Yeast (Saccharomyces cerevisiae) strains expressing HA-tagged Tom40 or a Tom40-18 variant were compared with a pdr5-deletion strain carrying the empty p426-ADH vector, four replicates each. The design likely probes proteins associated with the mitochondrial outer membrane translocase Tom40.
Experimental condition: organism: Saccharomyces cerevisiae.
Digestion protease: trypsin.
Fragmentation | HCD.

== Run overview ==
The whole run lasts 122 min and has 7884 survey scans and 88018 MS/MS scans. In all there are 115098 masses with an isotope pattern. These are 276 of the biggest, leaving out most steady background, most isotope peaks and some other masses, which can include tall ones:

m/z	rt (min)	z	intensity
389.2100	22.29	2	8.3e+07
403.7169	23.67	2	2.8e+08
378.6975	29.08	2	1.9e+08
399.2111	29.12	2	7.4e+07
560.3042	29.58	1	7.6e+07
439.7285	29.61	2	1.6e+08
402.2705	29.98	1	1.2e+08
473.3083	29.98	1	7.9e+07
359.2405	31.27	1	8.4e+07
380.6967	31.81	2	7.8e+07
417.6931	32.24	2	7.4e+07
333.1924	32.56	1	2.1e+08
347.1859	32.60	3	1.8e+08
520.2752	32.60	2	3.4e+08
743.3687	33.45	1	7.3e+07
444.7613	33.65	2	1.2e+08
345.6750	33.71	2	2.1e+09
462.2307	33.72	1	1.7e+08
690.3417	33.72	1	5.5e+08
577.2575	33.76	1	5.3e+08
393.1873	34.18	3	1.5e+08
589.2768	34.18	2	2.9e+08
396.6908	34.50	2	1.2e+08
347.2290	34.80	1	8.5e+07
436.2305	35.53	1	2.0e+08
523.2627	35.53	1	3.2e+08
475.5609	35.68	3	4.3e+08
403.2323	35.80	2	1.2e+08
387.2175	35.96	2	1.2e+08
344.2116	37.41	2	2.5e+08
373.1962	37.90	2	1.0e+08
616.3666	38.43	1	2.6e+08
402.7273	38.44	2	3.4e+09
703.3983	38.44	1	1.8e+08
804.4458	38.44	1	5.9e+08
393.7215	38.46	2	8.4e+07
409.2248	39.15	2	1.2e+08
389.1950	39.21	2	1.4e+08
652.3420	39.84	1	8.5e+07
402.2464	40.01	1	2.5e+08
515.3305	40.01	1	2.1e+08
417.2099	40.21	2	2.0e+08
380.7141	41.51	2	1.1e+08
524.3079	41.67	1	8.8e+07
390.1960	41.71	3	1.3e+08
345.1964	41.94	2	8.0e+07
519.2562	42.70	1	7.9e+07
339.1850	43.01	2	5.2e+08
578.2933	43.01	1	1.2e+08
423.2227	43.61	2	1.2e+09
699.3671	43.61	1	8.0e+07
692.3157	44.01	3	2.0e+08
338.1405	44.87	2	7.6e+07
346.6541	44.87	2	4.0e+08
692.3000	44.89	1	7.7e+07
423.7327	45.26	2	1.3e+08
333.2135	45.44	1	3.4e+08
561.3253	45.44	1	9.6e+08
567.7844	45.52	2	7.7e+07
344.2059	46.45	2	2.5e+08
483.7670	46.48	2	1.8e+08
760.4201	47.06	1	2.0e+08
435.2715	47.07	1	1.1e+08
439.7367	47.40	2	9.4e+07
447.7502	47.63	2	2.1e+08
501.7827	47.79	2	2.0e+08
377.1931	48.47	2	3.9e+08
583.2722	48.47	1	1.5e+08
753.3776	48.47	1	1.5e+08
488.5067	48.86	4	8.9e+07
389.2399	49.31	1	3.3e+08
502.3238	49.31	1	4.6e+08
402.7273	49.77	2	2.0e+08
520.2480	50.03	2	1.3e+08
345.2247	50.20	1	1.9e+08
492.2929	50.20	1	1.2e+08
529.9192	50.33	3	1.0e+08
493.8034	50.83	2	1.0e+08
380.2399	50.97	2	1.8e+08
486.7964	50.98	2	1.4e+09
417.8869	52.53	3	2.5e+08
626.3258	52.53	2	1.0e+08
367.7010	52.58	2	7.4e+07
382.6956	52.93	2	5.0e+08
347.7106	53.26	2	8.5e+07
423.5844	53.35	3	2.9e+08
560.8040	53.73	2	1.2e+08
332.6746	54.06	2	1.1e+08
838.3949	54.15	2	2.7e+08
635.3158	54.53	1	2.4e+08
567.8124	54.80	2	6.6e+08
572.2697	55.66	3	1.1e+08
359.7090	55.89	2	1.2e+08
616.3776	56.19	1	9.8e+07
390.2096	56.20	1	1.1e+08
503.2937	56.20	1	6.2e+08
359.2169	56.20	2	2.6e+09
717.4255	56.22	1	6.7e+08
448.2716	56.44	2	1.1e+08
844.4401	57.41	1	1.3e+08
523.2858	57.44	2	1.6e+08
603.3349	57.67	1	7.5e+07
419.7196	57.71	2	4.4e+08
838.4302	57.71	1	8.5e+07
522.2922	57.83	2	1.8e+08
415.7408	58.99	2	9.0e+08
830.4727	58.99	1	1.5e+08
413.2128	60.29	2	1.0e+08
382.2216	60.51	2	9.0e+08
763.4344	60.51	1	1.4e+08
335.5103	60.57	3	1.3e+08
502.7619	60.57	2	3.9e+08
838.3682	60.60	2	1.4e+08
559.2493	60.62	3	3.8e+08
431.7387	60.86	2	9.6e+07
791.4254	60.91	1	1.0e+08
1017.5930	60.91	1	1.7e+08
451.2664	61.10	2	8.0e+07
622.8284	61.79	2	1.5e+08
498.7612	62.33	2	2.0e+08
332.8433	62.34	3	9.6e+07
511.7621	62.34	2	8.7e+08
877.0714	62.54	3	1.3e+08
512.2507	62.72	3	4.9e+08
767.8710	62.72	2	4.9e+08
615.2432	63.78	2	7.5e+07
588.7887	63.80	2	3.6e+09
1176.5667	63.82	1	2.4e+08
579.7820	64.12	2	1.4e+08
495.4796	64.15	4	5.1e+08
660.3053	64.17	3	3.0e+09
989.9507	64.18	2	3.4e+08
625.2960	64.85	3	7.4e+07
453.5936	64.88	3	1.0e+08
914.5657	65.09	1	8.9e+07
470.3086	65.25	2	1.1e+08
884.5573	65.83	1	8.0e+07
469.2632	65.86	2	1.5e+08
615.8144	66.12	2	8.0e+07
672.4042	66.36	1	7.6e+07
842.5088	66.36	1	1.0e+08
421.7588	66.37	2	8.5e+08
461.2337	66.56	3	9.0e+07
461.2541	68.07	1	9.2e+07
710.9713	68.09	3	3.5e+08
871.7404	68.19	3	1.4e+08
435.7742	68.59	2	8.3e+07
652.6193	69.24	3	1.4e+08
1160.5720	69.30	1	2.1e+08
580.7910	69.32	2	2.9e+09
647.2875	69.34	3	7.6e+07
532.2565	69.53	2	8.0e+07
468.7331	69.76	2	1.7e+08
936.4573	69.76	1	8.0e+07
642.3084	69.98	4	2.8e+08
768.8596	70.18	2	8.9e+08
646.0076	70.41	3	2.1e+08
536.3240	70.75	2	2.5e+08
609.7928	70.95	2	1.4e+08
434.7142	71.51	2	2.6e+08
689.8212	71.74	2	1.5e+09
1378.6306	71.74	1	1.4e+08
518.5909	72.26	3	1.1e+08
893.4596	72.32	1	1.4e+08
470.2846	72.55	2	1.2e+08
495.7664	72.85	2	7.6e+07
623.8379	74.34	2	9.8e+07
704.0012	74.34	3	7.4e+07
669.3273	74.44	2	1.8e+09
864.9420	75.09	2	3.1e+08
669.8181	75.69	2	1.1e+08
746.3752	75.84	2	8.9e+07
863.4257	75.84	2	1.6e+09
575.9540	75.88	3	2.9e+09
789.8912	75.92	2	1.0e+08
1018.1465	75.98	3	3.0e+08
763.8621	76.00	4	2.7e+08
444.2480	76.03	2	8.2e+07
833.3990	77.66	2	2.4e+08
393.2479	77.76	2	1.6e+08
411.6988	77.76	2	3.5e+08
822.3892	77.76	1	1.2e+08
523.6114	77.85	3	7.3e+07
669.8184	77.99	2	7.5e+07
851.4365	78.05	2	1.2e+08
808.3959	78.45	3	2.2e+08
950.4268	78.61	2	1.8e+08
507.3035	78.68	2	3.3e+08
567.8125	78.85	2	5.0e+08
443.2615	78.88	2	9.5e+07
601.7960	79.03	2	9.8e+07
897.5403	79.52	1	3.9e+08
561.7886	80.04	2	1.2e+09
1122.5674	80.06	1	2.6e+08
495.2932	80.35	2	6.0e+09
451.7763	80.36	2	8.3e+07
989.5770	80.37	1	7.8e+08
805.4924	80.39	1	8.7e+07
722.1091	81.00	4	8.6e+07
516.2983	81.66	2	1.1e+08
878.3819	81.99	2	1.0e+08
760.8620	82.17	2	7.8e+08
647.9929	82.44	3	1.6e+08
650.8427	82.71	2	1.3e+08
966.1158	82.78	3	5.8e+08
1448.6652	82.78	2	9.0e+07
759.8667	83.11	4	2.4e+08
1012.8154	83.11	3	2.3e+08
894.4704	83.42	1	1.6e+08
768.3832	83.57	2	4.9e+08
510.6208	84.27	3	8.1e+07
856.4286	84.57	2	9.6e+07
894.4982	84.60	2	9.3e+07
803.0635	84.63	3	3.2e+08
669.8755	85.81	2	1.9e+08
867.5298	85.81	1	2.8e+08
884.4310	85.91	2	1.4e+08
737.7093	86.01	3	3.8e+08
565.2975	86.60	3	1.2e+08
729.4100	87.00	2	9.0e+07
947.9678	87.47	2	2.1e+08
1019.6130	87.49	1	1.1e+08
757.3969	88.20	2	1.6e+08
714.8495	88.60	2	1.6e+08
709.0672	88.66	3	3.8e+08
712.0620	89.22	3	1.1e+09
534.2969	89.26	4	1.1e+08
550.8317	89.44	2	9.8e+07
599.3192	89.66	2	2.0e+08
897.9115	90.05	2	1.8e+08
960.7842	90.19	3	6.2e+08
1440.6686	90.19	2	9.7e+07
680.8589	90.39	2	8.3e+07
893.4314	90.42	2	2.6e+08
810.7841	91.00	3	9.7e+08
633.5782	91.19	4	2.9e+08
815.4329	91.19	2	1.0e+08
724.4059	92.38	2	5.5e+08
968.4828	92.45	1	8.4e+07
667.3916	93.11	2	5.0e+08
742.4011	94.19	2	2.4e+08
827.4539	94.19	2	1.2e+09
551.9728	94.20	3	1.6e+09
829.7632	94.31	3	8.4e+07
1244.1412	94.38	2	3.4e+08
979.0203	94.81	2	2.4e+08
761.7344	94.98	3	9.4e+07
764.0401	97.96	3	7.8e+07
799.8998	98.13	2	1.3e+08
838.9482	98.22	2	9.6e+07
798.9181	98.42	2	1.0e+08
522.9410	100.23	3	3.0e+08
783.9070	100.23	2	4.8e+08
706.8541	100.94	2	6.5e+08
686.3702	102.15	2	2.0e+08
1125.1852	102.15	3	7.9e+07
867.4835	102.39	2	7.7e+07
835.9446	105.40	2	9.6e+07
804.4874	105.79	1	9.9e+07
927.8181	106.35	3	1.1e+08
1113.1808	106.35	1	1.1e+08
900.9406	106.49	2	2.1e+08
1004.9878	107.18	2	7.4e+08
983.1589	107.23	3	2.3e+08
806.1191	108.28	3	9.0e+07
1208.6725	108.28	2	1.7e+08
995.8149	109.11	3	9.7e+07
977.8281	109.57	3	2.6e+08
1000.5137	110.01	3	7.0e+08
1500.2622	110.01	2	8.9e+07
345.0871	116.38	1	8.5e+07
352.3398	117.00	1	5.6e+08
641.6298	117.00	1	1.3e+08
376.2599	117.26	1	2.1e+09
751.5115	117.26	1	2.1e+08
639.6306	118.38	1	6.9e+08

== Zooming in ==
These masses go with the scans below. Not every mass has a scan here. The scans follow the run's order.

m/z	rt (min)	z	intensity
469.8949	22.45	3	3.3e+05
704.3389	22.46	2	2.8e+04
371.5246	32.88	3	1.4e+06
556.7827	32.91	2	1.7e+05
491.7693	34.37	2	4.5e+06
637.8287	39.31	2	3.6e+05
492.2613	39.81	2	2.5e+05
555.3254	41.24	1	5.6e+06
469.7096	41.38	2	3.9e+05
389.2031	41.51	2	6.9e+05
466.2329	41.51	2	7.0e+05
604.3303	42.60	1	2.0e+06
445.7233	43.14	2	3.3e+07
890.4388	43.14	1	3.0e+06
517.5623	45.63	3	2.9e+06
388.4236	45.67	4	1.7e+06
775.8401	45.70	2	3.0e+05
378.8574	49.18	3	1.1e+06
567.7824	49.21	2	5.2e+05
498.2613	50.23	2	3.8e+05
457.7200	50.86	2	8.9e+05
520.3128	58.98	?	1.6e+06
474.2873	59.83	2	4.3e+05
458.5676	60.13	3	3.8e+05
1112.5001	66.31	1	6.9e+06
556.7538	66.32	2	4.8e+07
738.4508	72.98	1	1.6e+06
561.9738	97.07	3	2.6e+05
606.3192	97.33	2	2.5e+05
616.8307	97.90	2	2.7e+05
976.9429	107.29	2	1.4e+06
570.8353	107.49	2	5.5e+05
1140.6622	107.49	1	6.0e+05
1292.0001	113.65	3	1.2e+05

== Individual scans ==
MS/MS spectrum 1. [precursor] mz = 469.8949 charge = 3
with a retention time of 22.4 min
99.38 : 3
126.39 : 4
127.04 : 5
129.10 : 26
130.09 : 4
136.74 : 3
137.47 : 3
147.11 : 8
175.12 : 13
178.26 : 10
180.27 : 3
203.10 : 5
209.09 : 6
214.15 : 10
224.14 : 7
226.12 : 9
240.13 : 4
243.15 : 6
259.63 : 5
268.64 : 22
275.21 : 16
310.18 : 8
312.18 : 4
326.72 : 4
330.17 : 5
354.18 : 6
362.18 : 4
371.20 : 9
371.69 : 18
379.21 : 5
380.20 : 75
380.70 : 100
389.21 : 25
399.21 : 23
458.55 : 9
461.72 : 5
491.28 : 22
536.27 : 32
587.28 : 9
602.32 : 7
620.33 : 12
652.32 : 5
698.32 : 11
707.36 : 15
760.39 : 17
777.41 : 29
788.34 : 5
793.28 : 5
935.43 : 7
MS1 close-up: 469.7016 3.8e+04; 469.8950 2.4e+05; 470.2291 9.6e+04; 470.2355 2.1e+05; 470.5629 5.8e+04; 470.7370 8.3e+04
Candidates, best first:
#1 NKTENNSESEKK (99%)
Peak assignments:
| m/z | ion |
|---|---|
| 129.10 | y1-18 |
| 491.28 | y4 |
| 275.21 | y2 |
| 707.36 | y6 |
| 620.33 | y5 |
| 587.28 | b5 |
| 226.12 | b2-17 |
| 147.11 | y1 |
| 602.32 | y5-18 |
| 935.43 | y8 |
| 243.15 | b2 |
| 354.18 | y6^2 |
| 788.34 | b7 |
| 130.09 | y1-17 |

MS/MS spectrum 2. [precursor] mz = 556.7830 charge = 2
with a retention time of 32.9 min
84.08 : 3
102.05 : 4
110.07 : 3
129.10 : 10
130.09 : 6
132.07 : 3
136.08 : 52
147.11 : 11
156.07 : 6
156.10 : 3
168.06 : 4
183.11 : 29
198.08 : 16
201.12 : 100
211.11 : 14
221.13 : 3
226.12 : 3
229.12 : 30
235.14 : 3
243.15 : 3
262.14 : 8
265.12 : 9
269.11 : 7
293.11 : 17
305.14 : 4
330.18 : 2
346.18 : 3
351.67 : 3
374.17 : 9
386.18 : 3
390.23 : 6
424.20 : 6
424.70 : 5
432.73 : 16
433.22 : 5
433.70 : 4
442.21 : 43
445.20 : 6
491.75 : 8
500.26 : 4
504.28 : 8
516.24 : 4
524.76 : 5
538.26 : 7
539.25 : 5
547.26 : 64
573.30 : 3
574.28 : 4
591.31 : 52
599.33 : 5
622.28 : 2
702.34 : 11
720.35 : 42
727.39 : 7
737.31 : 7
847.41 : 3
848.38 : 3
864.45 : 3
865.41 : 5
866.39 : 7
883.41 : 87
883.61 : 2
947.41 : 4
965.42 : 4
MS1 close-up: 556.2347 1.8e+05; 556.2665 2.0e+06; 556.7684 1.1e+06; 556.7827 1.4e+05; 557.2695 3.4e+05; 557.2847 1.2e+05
Candidates, best first:
#1 TFHQVHSTR (90%)
Peak assignments:
| m/z | ion |
|---|---|
| 432.73 | y7^2 |
| 727.39 | y6 |
| 599.33 | y5 |
| 500.26 | y4 |
| 221.13 | a2 |
| 864.45 | y7 |
| 110.07 | imm. H |
| 386.18 | b3 |

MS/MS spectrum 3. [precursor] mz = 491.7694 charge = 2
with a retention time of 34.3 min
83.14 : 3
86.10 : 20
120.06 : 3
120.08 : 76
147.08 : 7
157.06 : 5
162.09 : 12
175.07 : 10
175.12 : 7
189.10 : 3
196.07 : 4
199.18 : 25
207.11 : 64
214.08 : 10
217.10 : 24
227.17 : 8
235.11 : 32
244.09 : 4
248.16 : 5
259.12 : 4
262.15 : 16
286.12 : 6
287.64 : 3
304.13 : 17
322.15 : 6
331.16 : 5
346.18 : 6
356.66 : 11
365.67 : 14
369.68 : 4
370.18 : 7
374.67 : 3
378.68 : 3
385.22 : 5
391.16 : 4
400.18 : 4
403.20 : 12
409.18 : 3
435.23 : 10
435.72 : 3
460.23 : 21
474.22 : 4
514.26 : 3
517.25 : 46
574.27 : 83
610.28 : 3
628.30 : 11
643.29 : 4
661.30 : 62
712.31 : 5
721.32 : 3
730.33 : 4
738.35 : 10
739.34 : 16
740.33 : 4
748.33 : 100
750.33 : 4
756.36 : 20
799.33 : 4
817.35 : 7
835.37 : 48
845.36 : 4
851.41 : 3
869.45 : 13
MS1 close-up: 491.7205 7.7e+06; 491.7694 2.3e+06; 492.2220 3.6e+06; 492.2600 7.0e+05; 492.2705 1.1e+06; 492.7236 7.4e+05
Candidates, best first:
#1 ILQNEHTK (99%)
Peak assignments:
| m/z | ion |
|---|---|
| 199.18 | a2 |
| 756.36 | y6 |
| 86.10 | imm. L/I |
| 739.34 | y6-17 |
| 869.45 | y7 |
| 628.30 | y5 |
| 435.23 | y7^2 |
| 738.35 | y6-18 |
| 227.17 | b2 |
| 370.18 | y6-17^2 |
| 248.16 | y2 |
| 385.22 | y3 |
| 369.68 | y6-18^2 |
| 514.26 | y4 |
| 378.68 | y6^2 |
Probably mixed in: FSSSGGGGGGGR (2+), giving y1 175.12, b2 235.11, y4 346.18, y5 403.20, y6 460.23, y7 517.25, y8 574.27, y9 661.30, y10 748.33, y11 835.37

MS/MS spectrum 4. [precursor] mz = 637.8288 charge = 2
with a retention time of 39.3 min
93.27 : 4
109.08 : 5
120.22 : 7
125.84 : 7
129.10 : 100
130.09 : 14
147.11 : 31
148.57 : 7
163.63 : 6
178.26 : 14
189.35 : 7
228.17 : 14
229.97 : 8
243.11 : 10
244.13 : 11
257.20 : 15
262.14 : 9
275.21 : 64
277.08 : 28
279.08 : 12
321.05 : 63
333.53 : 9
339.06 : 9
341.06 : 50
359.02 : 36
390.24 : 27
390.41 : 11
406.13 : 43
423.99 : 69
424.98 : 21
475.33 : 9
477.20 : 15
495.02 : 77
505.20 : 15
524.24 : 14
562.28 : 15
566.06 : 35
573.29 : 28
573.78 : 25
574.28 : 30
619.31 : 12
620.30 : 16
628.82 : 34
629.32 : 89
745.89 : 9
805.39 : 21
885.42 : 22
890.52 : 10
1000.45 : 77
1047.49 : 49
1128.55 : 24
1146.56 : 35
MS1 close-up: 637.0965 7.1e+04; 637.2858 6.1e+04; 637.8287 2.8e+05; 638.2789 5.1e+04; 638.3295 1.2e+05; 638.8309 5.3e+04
Candidates, best first:
#1 KVNQGWGDDKK (99%)
Peak assignments:
| m/z | ion |
|---|---|
| 129.10 | y1-18 |
| 629.32 | precursor-17^2 |
| 1000.45 | b9 |
| 275.21 | y2 |
| 1047.49 | y9 |
| 1146.56 | y10 |
| 628.82 | precursor-18^2 |
| 147.11 | y1 |
| 574.28 | y10^2 isotope |
| 390.24 | y3 |
| 573.78 | y10^2 |
| 1128.55 | b10 |
| 885.42 | b8 |
| 805.39 | y7 |
| 257.20 | y2-18 |
| 562.28 | y5 |
| 228.17 | b2 |
| 524.24 | y9^2 |
| 130.09 | y1-17 |
| 244.13 | internal-DK |
| 243.11 | internal-NQ |

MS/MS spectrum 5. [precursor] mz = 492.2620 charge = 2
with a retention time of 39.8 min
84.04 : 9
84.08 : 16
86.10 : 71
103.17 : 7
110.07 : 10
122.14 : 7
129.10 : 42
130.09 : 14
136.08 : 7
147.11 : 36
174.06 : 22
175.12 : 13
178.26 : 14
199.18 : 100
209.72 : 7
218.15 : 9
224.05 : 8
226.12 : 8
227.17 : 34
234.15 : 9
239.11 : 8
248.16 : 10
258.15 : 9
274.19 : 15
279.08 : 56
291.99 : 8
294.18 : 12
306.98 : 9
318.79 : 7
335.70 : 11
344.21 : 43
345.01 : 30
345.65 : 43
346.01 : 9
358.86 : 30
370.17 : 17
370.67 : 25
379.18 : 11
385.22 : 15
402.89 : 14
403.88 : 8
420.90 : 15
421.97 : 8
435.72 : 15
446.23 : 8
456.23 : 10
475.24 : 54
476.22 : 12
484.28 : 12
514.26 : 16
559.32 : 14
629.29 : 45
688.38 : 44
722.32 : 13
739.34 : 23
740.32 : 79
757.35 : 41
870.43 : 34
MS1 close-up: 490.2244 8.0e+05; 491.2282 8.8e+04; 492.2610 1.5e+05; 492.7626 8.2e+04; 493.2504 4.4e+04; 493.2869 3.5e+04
Against scan 3, the neutral mass is about 0.99 Da heavier. Recurring here: that scan's b2, y2, y3 and y4. Moved by the same mass, divided by the ion's charge: scan 3's y5 to 629.29, y6 to 757.35, y6^2 to 379.18, y7 to 870.43, y7^2 to 435.72.
Candidates, best first:
#1 ILQN[Deamidated]EHTK (99%)
Peak assignments:
| m/z | ion |
|---|---|
| 199.18 | a2 |
| 740.32 | y6-17 |
| 86.10 | imm. L/I |
| 629.29 | y5 |
| 129.10 | y1-18 |
| 757.35 | y6 |
| 147.11 | y1 |
| 870.43 | y7 |
| 227.17 | b2 |
| 370.67 | y6-17^2 |
| 739.34 | y6-18 |
| 370.17 | y6-18^2 |
| 514.26 | y4 |
| 84.08 | imm. K-17 |
| 435.72 | y7^2 |
| 385.22 | y3 |
| 130.09 | y1-17 |
| 379.18 | y6^2 |
| 248.16 | y2 |
| 110.07 | imm. H |
| 84.04 | imm. E-18 |
| 239.11 | internal-HT |

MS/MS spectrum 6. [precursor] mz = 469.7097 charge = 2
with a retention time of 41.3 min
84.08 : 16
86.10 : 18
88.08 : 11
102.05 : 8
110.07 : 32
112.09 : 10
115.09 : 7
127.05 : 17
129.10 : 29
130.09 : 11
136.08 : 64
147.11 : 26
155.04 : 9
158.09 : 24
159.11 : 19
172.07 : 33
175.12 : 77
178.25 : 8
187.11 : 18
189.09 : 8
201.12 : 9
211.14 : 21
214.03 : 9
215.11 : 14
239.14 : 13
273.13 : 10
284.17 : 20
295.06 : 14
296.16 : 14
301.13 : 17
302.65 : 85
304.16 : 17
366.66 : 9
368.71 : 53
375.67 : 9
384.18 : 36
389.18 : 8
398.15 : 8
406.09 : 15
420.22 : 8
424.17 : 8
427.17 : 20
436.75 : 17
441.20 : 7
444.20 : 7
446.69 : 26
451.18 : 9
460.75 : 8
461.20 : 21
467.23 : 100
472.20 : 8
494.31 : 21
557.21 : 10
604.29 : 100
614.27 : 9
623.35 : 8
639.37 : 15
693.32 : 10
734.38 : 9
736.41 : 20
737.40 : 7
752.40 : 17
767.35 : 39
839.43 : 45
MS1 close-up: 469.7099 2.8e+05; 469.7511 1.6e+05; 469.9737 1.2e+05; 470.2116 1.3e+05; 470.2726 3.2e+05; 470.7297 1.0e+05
Candidates, best first:
#1 GNYHYER (99%)
Peak assignments:
| m/z | ion |
|---|---|
| 467.23 | y3 |
| 604.29 | y4 |
| 302.65 | y4^2 |
| 175.12 | y1 |
| 136.08 | imm. Y |
| 767.35 | y5 |
| 384.18 | y5^2 |
| 172.07 | b2 |
| 110.07 | imm. H |
| 158.09 | y1-17 |
| 461.20 | precursor-17^2 |
| 301.13 | internal-YH |
| 304.16 | y2 |
| 273.13 | internal-YH-28 |
| 112.09 | imm. R-17 |
| 375.67 | y5-17^2 |
| 155.04 | b2-17 |
| 102.05 | imm. E |
| 472.20 | b4 |
| 444.20 | a4 |
| 441.20 | y6^2 |

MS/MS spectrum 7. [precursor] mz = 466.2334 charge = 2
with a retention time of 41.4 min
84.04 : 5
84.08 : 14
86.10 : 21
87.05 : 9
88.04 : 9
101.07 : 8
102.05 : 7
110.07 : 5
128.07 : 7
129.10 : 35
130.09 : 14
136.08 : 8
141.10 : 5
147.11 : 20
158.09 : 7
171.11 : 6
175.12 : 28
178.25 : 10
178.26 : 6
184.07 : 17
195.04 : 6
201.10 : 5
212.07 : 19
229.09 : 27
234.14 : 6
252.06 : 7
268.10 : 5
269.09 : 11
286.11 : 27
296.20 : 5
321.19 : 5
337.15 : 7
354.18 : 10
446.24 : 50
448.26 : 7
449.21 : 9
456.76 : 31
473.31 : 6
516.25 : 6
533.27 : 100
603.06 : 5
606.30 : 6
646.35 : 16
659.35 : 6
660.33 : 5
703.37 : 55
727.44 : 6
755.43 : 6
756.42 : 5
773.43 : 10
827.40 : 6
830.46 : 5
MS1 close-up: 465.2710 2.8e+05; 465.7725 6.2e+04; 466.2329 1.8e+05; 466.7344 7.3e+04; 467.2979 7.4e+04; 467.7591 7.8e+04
Candidates, best first:
#1 NNGISPSSR (99%)
Peak assignments:
| m/z | ion |
|---|---|
| 533.27 | y5 |
| 703.37 | y7 |
| 446.24 | y4 |
| 175.12 | y1 |
| 286.11 | b3 |
| 229.09 | b2 |
| 86.10 | imm. L/I |
| 212.07 | b2-17 |
| 646.35 | y6 |
| 269.09 | b3-17 |
| 87.05 | a1 |
| 158.09 | y1-17 |
| 171.11 | internal-GI |
| 268.10 | b3-18 |
| 201.10 | a2 |

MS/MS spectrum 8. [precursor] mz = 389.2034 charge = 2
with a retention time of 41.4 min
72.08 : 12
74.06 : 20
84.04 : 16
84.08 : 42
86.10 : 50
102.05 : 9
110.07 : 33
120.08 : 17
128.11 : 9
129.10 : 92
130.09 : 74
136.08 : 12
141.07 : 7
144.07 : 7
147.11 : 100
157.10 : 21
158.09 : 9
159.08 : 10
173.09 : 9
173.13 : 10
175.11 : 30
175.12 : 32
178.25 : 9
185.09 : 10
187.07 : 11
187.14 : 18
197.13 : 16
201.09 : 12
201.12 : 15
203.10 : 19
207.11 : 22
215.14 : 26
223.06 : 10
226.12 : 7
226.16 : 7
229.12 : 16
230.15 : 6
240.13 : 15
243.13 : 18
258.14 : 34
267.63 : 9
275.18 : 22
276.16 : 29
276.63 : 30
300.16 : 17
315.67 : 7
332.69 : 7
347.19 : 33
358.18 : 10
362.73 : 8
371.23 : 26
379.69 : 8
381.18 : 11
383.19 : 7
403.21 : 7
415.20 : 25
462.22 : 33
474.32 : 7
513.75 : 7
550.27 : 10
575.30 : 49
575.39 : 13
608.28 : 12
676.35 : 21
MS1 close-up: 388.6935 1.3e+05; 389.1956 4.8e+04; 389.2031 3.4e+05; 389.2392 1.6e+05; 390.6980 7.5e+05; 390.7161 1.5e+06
Candidates, best first:
#1 TTLDAEK (99%)
Peak assignments:
| m/z | ion |
|---|---|
| 147.11 | y1 |
| 129.10 | y1-18 |
| 130.09 | y1-17 |
| 86.10 | imm. L/I |
| 575.30 | y5 |
| 84.08 | imm. K-17 |
| 258.14 | y2-18 |
| 347.19 | y3 |
| 462.22 | y4 |
| 175.11 | a2 |
| 276.16 | y2 |
| 676.35 | y6 |
| 74.06 | a1 |
| 203.10 | b2 |
| 300.16 | internal-LDA |
| 84.04 | imm. E-18 |
| 185.09 | b2-18 |
| 102.05 | imm. E |

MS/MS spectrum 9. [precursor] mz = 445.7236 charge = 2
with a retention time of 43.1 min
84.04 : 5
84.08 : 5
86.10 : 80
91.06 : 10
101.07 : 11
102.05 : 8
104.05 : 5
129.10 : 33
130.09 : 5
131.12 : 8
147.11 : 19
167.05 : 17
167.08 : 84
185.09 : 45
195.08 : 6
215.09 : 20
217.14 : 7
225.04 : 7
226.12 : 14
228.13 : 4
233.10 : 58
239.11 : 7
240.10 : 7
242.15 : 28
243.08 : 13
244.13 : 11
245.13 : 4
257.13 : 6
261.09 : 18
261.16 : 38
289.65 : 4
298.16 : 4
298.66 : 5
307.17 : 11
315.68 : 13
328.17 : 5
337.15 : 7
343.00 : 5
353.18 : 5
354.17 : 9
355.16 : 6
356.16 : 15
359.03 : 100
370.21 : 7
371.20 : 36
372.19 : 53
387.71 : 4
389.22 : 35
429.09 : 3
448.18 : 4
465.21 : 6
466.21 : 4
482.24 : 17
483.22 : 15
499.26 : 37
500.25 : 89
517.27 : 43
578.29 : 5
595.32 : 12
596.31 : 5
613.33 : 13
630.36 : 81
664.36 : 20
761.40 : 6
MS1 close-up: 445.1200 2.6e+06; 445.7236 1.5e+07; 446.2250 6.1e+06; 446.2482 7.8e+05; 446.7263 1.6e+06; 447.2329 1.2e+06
Candidates, best first:
#1 EMLQQNK (99%)
Peak assignments:
| m/z | ion |
|---|---|
| 500.25 | y4-17 |
| 630.36 | y5 |
| 86.10 | imm. L/I |
| 233.10 | a2 |
| 372.19 | y3-17 |
| 517.27 | y4 |
| 261.16 | y2 |
| 499.26 | y4-18 |
| 371.20 | y3-18 |
| 389.22 | y3 |
| 129.10 | y1-18 |
| 242.15 | internal-LQ |
| 147.11 | y1 |
| 261.09 | b2 |
| 356.16 | b3-18 |
| 315.68 | y5^2 |
| 243.08 | b2-18 |
| 613.33 | y5-17 |
| 101.07 | imm. Q |
| 307.17 | y5-17^2 |
| 244.13 | y2-17 |
| 102.05 | a1 |
| 370.21 | internal-LQQ |
| 217.14 | internal-ML-28 |
| 761.40 | y6 |
| 257.13 | internal-QQ |
| 104.05 | imm. M |
| 84.08 | imm. K-17 |
| 84.04 | imm. E-18 |
| 130.09 | y1-17 |
| 245.13 | internal-ML |

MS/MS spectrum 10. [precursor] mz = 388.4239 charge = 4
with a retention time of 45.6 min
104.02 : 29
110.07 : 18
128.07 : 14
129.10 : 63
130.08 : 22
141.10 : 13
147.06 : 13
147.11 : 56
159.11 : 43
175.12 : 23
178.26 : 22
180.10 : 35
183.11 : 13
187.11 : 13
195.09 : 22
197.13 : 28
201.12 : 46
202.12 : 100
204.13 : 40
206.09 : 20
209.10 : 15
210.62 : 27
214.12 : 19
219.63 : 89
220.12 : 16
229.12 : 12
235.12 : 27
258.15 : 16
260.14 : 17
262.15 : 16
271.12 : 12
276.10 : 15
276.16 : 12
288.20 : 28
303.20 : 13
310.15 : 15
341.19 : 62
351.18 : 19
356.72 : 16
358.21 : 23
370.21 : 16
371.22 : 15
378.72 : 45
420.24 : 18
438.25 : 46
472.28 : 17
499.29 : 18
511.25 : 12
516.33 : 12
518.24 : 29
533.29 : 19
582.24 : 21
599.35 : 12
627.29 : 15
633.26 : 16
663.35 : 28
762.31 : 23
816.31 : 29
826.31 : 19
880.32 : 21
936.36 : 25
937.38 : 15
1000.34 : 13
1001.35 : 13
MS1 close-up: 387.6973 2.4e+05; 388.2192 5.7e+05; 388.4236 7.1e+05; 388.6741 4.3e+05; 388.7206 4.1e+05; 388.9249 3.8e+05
Candidates, best first:
#1 IC[+71.0371]EDM[+15.9949]RYDPHGK (90%)
Peak assignments:
| m/z | ion |
|---|---|
| 219.63 | y4^2 |
| 129.10 | y1-18 |
| 341.19 | y3 |
| 147.11 | y1 |
| 438.25 | y4 |
| 204.13 | y2 |
| 130.08 | y1-17 |
| 110.07 | imm. H |
| 260.14 | a2 |
| 220.12 | y4^2 isotope |
| 187.11 | y2-17 |

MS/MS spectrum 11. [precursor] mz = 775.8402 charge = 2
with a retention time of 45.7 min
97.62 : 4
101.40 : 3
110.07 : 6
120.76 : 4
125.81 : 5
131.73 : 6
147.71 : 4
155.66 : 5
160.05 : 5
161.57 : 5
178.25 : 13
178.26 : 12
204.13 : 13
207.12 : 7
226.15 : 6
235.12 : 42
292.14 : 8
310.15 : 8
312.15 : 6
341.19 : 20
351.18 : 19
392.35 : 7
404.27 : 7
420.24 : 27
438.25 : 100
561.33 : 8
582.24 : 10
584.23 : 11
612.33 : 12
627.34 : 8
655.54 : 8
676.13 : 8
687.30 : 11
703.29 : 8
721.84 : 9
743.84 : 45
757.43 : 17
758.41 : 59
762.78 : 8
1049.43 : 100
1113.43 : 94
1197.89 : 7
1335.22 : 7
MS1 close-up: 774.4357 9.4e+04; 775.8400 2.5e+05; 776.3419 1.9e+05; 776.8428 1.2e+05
The same neutral mass as scan 10, at another charge and at about the same time. Shared peaks include scan 10's y2, y3 and y4.
Candidates, best first:
#1 IC[+71.0371]EDM[+15.9949]RYDPHGK (90%)
Peak assignments:
| m/z | ion |
|---|---|
| 438.25 | y4 |
| 1049.43 | b8-64 |
| 1113.43 | b8 |
| 743.84 | precursor-64^2 |
| 420.24 | y4-18 |
| 341.19 | y3 |
| 204.13 | y2 |
| 582.24 | internal-DM[+15.9949]RY |
| 292.14 | internal-PHG |
| 110.07 | imm. H |

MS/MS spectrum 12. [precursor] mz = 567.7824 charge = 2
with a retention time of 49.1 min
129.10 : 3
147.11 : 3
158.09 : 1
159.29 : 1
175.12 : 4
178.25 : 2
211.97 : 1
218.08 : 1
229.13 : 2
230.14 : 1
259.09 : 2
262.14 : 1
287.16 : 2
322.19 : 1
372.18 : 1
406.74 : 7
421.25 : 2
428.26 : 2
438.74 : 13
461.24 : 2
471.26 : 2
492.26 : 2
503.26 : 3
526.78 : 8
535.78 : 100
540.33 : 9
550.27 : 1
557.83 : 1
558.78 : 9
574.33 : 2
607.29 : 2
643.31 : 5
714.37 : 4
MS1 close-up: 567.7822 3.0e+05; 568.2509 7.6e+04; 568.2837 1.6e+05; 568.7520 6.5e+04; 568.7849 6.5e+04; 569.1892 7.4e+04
Candidates, best first:
#1 EELRDVM[Oxidation]AR (99%)
Peak assignments:
| m/z | ion |
|---|---|
| 535.78 | precursor-64^2 |
| 438.74 | y7^2 |
| 558.78 | precursor-18^2 |
| 406.74 | y7-64^2 |
| 643.31 | b5 |
| 175.12 | y1 |
| 503.26 | y8^2 |
| 259.09 | b2 |
| 607.29 | y5 |
| 229.13 | y2-17 |
| 492.26 | y4 |
| 428.26 | y4-64 |
| 158.09 | y1-17 |

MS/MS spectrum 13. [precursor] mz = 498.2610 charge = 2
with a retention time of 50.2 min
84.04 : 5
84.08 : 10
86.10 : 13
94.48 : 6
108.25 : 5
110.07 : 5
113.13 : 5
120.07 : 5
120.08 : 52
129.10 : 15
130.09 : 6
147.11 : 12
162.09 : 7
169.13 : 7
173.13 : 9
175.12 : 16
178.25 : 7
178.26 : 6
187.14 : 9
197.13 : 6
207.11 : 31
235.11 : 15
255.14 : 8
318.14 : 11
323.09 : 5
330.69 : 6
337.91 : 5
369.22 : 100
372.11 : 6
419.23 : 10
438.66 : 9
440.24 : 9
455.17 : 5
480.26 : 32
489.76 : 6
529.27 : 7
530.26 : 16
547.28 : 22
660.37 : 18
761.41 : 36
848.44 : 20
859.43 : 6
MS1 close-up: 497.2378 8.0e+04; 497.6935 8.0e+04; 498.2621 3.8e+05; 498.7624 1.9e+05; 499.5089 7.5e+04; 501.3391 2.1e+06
Candidates, best first:
#1 FSTIQQGSK (99%)
Peak assignments:
| m/z | ion |
|---|---|
| 120.08 | imm. F |
| 761.41 | y7 |
| 207.11 | a2 |
| 547.28 | y5 |
| 848.44 | y8 |
| 660.37 | y6 |
| 530.26 | y5-17 |
| 129.10 | y1-18 |
| 235.11 | b2 |
| 86.10 | imm. L/I |
| 147.11 | y1 |
| 318.14 | b3-18 |
| 84.08 | imm. K-17 |
| 419.23 | y4 |
| 529.27 | y5-18 |
| 130.09 | y1-17 |
| 330.69 | y6^2 |
| 84.04 | imm. Q-17 |

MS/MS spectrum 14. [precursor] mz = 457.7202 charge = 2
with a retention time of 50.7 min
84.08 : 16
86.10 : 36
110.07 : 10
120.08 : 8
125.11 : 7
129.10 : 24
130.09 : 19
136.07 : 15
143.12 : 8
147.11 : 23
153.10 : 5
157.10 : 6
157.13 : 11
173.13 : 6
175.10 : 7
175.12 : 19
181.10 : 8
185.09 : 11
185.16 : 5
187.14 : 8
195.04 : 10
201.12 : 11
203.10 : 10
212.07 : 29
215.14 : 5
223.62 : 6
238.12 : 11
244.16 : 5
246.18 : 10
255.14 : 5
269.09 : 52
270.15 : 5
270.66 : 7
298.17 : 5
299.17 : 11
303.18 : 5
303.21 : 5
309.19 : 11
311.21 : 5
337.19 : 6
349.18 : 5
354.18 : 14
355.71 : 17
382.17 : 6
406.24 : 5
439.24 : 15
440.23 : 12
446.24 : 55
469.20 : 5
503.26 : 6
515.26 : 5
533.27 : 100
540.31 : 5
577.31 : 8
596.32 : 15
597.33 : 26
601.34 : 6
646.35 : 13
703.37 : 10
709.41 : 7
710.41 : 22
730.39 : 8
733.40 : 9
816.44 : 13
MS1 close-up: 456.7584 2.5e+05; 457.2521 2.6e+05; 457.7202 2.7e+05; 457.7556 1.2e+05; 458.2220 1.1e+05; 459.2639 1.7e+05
Candidates, best first:
#1 N[Ammonia-loss]NGISPSSR (35%)
#2 NN[Ammonia-loss]GISPSSR (35%)
#3 other (30%)
The fragments leave the site open.
Peak assignments (first sequence):
| m/z | ion |
|---|---|
| 533.27 | y5 |
| 446.24 | y4 |
| 269.09 | b3 |
| 86.10 | imm. L/I |
| 212.07 | b2 |
| 175.12 | y1 |
| 354.18 | a4 |
| 646.35 | y6 |
| 185.09 | internal-SP |
| 201.12 | internal-IS |
| 703.37 | y7 |
| 195.04 | b2-17 |
| 223.62 | y4^2 |
| 173.13 | internal-IS-28 |
| 382.17 | b4 |
| 157.10 | internal-SP-28 |
| 515.26 | y5-18 |
| 469.20 | b5 |
| 298.17 | internal-ISP |
| 349.18 | y3 |

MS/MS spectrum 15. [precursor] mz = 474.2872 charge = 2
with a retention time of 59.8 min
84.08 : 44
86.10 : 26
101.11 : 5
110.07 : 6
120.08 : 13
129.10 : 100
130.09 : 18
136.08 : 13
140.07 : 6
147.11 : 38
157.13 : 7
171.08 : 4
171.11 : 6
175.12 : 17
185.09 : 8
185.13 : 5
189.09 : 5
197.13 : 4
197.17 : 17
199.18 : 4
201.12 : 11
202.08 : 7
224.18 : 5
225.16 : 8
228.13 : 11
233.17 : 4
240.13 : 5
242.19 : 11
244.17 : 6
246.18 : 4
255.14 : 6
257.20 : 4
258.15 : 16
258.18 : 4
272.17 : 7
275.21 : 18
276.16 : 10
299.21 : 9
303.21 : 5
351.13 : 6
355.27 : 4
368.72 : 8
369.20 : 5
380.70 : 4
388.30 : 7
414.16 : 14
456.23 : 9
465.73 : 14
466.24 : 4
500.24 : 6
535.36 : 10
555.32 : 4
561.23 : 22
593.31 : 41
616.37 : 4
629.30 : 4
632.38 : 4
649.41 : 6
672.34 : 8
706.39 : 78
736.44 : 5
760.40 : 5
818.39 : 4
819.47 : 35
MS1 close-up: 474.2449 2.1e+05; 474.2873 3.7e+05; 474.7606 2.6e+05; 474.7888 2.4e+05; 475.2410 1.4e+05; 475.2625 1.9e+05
Candidates, best first:
#1 KLLGYTPR (98%)
Peak assignments:
| m/z | ion |
|---|---|
| 706.39 | y6 |
| 84.08 | imm. K-17 |
| 593.31 | y5 |
| 819.47 | y7 |
| 86.10 | imm. L/I |
| 175.12 | y1 |
| 136.08 | imm. Y |
| 242.19 | b2 |
| 225.16 | b2-17 |
| 272.17 | y2 |
| 255.14 | y2-17 |
| 224.18 | b2-18 |
| 101.11 | a1 |
| 355.27 | b3 |

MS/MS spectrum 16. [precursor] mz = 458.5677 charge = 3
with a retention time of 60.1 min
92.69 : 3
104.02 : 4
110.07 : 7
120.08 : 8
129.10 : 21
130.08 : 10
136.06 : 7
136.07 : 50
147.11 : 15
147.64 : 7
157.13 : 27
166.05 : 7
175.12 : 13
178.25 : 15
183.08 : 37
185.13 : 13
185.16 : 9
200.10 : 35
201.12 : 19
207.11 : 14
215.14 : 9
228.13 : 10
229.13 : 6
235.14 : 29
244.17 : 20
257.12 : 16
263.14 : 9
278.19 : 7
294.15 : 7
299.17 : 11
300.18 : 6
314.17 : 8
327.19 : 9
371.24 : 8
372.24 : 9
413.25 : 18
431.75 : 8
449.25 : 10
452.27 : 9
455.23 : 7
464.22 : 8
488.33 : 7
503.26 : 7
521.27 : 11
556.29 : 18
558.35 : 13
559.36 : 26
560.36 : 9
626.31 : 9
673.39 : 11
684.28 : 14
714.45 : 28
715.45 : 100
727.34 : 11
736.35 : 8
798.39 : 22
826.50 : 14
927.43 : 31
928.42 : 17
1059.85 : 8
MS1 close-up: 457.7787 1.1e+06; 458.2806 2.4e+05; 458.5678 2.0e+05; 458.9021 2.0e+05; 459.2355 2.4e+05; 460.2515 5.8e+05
Candidates, best first:
#1 VYAIEATC[+71.0371]HAPK (90%)
Peak assignments:
| m/z | ion |
|---|---|
| 136.07 | imm. Y |
| 927.43 | y8 |
| 235.14 | a2 |
| 798.39 | y7 |
| 129.10 | y1-18 |
| 244.17 | y2 |
| 556.29 | y10^2 |
| 147.11 | y1 |
| 130.08 | y1-17 |
| 452.27 | y4 |
| 263.14 | b2 |
| 626.31 | y5 |
| 314.17 | internal-AIE |
| 464.22 | y8^2 |
| 110.07 | imm. H |

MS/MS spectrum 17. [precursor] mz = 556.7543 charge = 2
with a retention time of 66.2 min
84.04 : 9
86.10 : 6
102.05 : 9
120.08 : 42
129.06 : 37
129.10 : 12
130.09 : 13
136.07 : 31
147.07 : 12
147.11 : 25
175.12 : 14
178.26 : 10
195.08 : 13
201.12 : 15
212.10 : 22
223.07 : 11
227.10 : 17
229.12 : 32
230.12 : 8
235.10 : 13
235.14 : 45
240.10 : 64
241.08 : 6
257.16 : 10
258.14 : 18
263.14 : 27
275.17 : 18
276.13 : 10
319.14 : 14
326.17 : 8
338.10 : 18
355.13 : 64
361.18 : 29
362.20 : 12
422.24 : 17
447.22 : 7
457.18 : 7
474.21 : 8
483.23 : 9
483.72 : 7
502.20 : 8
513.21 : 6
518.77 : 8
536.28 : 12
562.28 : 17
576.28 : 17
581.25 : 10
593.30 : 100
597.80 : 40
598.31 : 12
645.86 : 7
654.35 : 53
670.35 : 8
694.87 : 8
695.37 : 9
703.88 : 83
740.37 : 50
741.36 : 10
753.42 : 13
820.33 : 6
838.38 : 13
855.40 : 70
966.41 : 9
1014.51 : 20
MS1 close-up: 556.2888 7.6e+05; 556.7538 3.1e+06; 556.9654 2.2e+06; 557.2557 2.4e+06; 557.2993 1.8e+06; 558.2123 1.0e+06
Candidates, best first:
#1 EQDFGNFQK (99%)
Peak assignments:
| m/z | ion |
|---|---|
| 593.30 | y5 |
| 855.40 | y7 |
| 240.10 | b2-18 |
| 355.13 | b3-18 |
| 740.37 | y6 |
| 120.08 | imm. F |
| 147.11 | y1 |
| 258.14 | y2-17 |
| 275.17 | y2 |
| 576.28 | y5-17 |
| 422.24 | y3 |
| 319.14 | internal-FGN |
| 838.38 | y7-17 |
| 130.09 | y1-17 |
| 536.28 | y4 |
| 257.16 | y2-18 |
| 276.13 | internal-FQ |
| 966.41 | b8 |
| 483.23 | y8-18^2 |
| 84.04 | imm. E-18 |
| 102.05 | a1 |
| 502.20 | b4-18 |
| 230.12 | a2 |
| 483.72 | y8-17^2 |
| 820.33 | b7-18 |
| 241.08 | b2-17 |

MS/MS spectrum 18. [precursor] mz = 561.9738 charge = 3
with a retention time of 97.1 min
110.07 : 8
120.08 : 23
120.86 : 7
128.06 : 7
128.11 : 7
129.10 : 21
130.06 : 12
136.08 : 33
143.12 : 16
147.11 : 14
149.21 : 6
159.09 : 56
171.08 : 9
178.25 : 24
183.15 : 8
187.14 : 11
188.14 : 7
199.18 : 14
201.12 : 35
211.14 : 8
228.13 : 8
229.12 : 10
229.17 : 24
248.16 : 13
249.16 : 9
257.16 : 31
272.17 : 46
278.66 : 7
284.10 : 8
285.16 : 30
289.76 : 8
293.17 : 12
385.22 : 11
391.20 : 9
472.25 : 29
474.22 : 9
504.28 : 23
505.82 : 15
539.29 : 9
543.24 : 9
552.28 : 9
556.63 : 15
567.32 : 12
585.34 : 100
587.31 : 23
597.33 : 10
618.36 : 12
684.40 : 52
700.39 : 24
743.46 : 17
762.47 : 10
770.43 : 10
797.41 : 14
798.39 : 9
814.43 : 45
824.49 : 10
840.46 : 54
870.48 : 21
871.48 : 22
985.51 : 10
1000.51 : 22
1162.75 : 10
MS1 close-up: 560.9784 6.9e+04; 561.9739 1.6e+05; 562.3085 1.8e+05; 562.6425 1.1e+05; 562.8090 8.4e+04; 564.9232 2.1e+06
Candidates, best first:
#1 KESEILNWVLSHTK (99%)
Peak assignments:
| m/z | ion |
|---|---|
| 585.34 | y5 |
| 159.09 | imm. W |
| 684.40 | y6 |
| 814.43 | b7 |
| 201.12 | internal-LS |
| 472.25 | y4 |
| 700.39 | b6 |
| 587.31 | b5 |
| 1000.51 | b8 |
| 871.48 | y7 isotope |
| 129.10 | y1-18 |
| 870.48 | y7 |
| 147.11 | y1 |
| 797.41 | b7-17 |
| 248.16 | y2 |
| 567.32 | y5-18 |
| 293.17 | y5^2 |
| 385.22 | y3 |
| 597.33 | y10-17^2 |
| 474.22 | b4 |
| 110.07 | imm. H |
| 228.13 | internal-LN |

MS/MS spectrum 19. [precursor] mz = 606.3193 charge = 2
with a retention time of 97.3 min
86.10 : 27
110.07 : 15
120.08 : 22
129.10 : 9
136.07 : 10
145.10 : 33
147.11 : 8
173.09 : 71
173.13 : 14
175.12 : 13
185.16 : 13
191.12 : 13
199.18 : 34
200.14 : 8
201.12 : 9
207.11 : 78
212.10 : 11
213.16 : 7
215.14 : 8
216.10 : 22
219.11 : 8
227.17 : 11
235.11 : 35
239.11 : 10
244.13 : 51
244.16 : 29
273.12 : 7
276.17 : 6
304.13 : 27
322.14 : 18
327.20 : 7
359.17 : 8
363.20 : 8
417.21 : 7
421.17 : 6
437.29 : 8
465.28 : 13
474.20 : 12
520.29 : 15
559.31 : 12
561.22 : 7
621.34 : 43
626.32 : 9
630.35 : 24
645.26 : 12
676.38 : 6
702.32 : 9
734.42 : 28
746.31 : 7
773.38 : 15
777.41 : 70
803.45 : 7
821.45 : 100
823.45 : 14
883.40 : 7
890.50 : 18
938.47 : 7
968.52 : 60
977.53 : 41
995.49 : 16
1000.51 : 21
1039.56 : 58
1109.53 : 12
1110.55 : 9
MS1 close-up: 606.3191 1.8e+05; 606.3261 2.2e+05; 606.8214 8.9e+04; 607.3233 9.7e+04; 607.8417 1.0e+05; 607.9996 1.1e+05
Candidates, best first:
#1 SFSIFASDLPK (99%)
Peak assignments:
| m/z | ion |
|---|---|
| 207.11 | a2 |
| 777.41 | y7 |
| 977.53 | y9 |
| 235.11 | b2 |
| 244.16 | y2 |
| 86.10 | imm. L/I |
| 304.13 | b3-18 |
| 630.35 | y6 |
| 120.08 | imm. F |
| 322.14 | b3 |
| 890.50 | y8 |
| 559.31 | y5 |
| 129.10 | y1-18 |
| 147.11 | y1 |
| 417.21 | b4-18 |
| 421.17 | internal-FASD |

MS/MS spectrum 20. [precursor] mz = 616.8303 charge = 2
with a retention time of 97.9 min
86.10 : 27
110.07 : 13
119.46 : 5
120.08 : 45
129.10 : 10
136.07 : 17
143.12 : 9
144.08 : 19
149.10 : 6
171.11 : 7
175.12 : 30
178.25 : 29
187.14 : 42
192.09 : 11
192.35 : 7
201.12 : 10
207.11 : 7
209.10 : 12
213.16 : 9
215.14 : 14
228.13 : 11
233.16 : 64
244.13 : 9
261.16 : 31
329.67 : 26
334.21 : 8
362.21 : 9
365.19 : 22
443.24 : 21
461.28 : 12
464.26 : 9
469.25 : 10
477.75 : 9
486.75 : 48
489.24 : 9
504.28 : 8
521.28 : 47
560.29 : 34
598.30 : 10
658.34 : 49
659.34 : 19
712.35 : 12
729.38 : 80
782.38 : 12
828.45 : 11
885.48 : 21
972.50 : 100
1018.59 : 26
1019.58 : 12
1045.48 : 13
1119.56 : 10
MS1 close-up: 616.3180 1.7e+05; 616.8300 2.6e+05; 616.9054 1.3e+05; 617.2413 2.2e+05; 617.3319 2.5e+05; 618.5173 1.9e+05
Candidates, best first:
#1 LFSGVAHGFAAR (99%)
Peak assignments:
| m/z | ion |
|---|---|
| 972.50 | y10 |
| 729.38 | y7 |
| 233.16 | a2 |
| 658.34 | y6 |
| 486.75 | y10^2 |
| 521.28 | y5 |
| 120.08 | imm. F |
| 560.29 | y11^2 |
| 261.16 | b2 |
| 175.12 | y1 |
| 86.10 | imm. L/I |
| 329.67 | y6^2 |
| 365.19 | y7^2 |
| 885.48 | y9 |
| 443.24 | y9^2 |
| 110.07 | imm. H |
| 712.35 | y7-17 |
| 209.10 | internal-AH |
| 228.13 | internal-GVA |
| 828.45 | y8 |
| 1119.56 | y11 |
| 464.26 | y4 |
| 477.75 | y10-18^2 |
| 244.13 | internal-SGV |
| 143.12 | internal-VA-28 |
| 504.28 | b5 |
| 171.11 | internal-VA |

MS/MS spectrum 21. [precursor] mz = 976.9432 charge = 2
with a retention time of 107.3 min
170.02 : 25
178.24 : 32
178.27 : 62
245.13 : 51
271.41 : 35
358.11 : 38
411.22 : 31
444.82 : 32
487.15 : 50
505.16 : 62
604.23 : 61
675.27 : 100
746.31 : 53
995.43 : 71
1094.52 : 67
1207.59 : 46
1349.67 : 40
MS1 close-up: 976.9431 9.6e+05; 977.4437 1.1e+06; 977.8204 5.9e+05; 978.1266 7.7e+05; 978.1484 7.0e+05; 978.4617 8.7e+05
Candidates, best first:
#1 [+42.0106]-MDSEVAALVIDNGSGMC[+71.0371]K (90%)
Peak assignments:
| m/z | ion |
|---|---|
| 675.27 | b6 |
| 995.43 | y9 |
| 505.16 | b4 |
| 604.23 | b5 |
| 746.31 | b7 |
| 1207.59 | y11 |
| 1349.67 | y13 |
| 358.11 | b3-18 |

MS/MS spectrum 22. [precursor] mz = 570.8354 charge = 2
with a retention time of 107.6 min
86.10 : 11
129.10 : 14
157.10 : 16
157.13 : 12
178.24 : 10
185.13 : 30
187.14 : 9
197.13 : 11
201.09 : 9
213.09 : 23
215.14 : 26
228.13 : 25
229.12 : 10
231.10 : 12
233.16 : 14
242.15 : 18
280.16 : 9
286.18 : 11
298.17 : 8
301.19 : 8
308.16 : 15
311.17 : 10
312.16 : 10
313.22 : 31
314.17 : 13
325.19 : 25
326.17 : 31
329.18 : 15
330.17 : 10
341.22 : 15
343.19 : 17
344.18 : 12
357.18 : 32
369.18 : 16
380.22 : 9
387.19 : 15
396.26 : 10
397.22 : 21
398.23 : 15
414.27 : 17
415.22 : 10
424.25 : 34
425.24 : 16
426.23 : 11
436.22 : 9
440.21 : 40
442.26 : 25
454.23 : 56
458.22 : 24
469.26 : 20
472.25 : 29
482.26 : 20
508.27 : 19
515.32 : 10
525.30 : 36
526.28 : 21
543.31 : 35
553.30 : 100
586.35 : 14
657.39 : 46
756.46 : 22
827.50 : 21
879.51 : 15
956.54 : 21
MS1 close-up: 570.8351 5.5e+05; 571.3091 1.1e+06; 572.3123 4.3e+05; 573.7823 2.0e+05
Candidates, best first:
#1 LAEAVAATLGPK (99%)
Peak assignments:
| m/z | ion |
|---|---|
| 657.39 | y7 |
| 185.13 | b2 |
| 756.46 | y8 |
| 956.54 | y10 |
| 827.50 | y9 |
| 414.27 | y4 |
| 129.10 | y1-18 |
| 586.35 | y6 |
| 314.17 | b3 |
| 157.13 | a2 |
| 86.10 | imm. L/I |
| 286.18 | a3 |
| 396.26 | y4-18 |
| 515.32 | y5 |
| 301.19 | y3 |

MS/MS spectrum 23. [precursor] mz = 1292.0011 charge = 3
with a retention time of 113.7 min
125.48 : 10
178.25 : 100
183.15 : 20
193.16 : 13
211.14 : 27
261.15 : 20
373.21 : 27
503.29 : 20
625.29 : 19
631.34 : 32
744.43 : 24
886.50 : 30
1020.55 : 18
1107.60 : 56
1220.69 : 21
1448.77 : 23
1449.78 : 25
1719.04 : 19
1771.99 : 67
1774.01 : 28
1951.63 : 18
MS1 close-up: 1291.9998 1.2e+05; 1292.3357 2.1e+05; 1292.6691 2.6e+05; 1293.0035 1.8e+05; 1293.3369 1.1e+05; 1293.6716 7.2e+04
Candidates, best first:
#1 ASLTC[+71.0371]TSTTEAEIHAISESVPLLNNLSYLIQELNK (90%)
Peak assignments:
| m/z | ion |
|---|---|
| 1771.99 | y15 |
| 1107.60 | y9 |
| 631.34 | y5 |
| 886.50 | y15^2 |
| 373.21 | b4 |
| 211.14 | internal-PL |
| 1449.78 | y12 isotope |
| 744.43 | y6 |
| 1448.77 | y12 |
| 1220.69 | y10 |
| 503.29 | y4 |
| 261.15 | y2 |
| 183.15 | internal-PL-28 |
| 1020.55 | y8 |

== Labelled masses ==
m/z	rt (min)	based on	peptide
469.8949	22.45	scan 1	NKTENNSESEKK
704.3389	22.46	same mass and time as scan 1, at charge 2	NKTENNSESEKK
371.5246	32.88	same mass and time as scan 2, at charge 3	TFHQVHSTR
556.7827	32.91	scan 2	TFHQVHSTR
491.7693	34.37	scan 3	ILQNEHTK
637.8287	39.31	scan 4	KVNQGWGDDKK
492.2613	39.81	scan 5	ILQN[Deamidated]EHTK
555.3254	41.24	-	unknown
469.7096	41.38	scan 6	GNYHYER
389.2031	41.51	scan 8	TTLDAEK
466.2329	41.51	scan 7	NNGISPSSR
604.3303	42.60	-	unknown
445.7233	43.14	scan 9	EMLQQNK
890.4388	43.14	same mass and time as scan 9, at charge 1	EMLQQNK
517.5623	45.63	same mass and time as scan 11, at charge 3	IC[+71.0371]EDM[+15.9949]RYDPHGK
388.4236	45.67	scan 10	IC[+71.0371]EDM[+15.9949]RYDPHGK
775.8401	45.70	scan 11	IC[+71.0371]EDM[+15.9949]RYDPHGK
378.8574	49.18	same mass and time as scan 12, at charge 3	EELRDVM[Oxidation]AR
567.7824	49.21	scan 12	EELRDVM[Oxidation]AR
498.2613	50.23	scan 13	FSTIQQGSK
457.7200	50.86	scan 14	N[Ammonia-loss]NGISPSSR (only a guess)
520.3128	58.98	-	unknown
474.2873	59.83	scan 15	KLLGYTPR
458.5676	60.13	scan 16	VYAIEATC[+71.0371]HAPK
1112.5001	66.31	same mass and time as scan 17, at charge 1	EQDFGNFQK
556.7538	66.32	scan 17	EQDFGNFQK
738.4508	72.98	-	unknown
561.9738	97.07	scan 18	KESEILNWVLSHTK
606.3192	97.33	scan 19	SFSIFASDLPK
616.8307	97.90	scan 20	LFSGVAHGFAAR
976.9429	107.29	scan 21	[+42.0106]-MDSEVAALVIDNGSGMC[+71.0371]K
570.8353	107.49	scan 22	LAEAVAATLGPK
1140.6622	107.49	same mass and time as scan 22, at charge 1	LAEAVAATLGPK
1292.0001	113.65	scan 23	ASLTC[+71.0371]TSTTEAEIHAISESVPLLNNLSYLIQELNK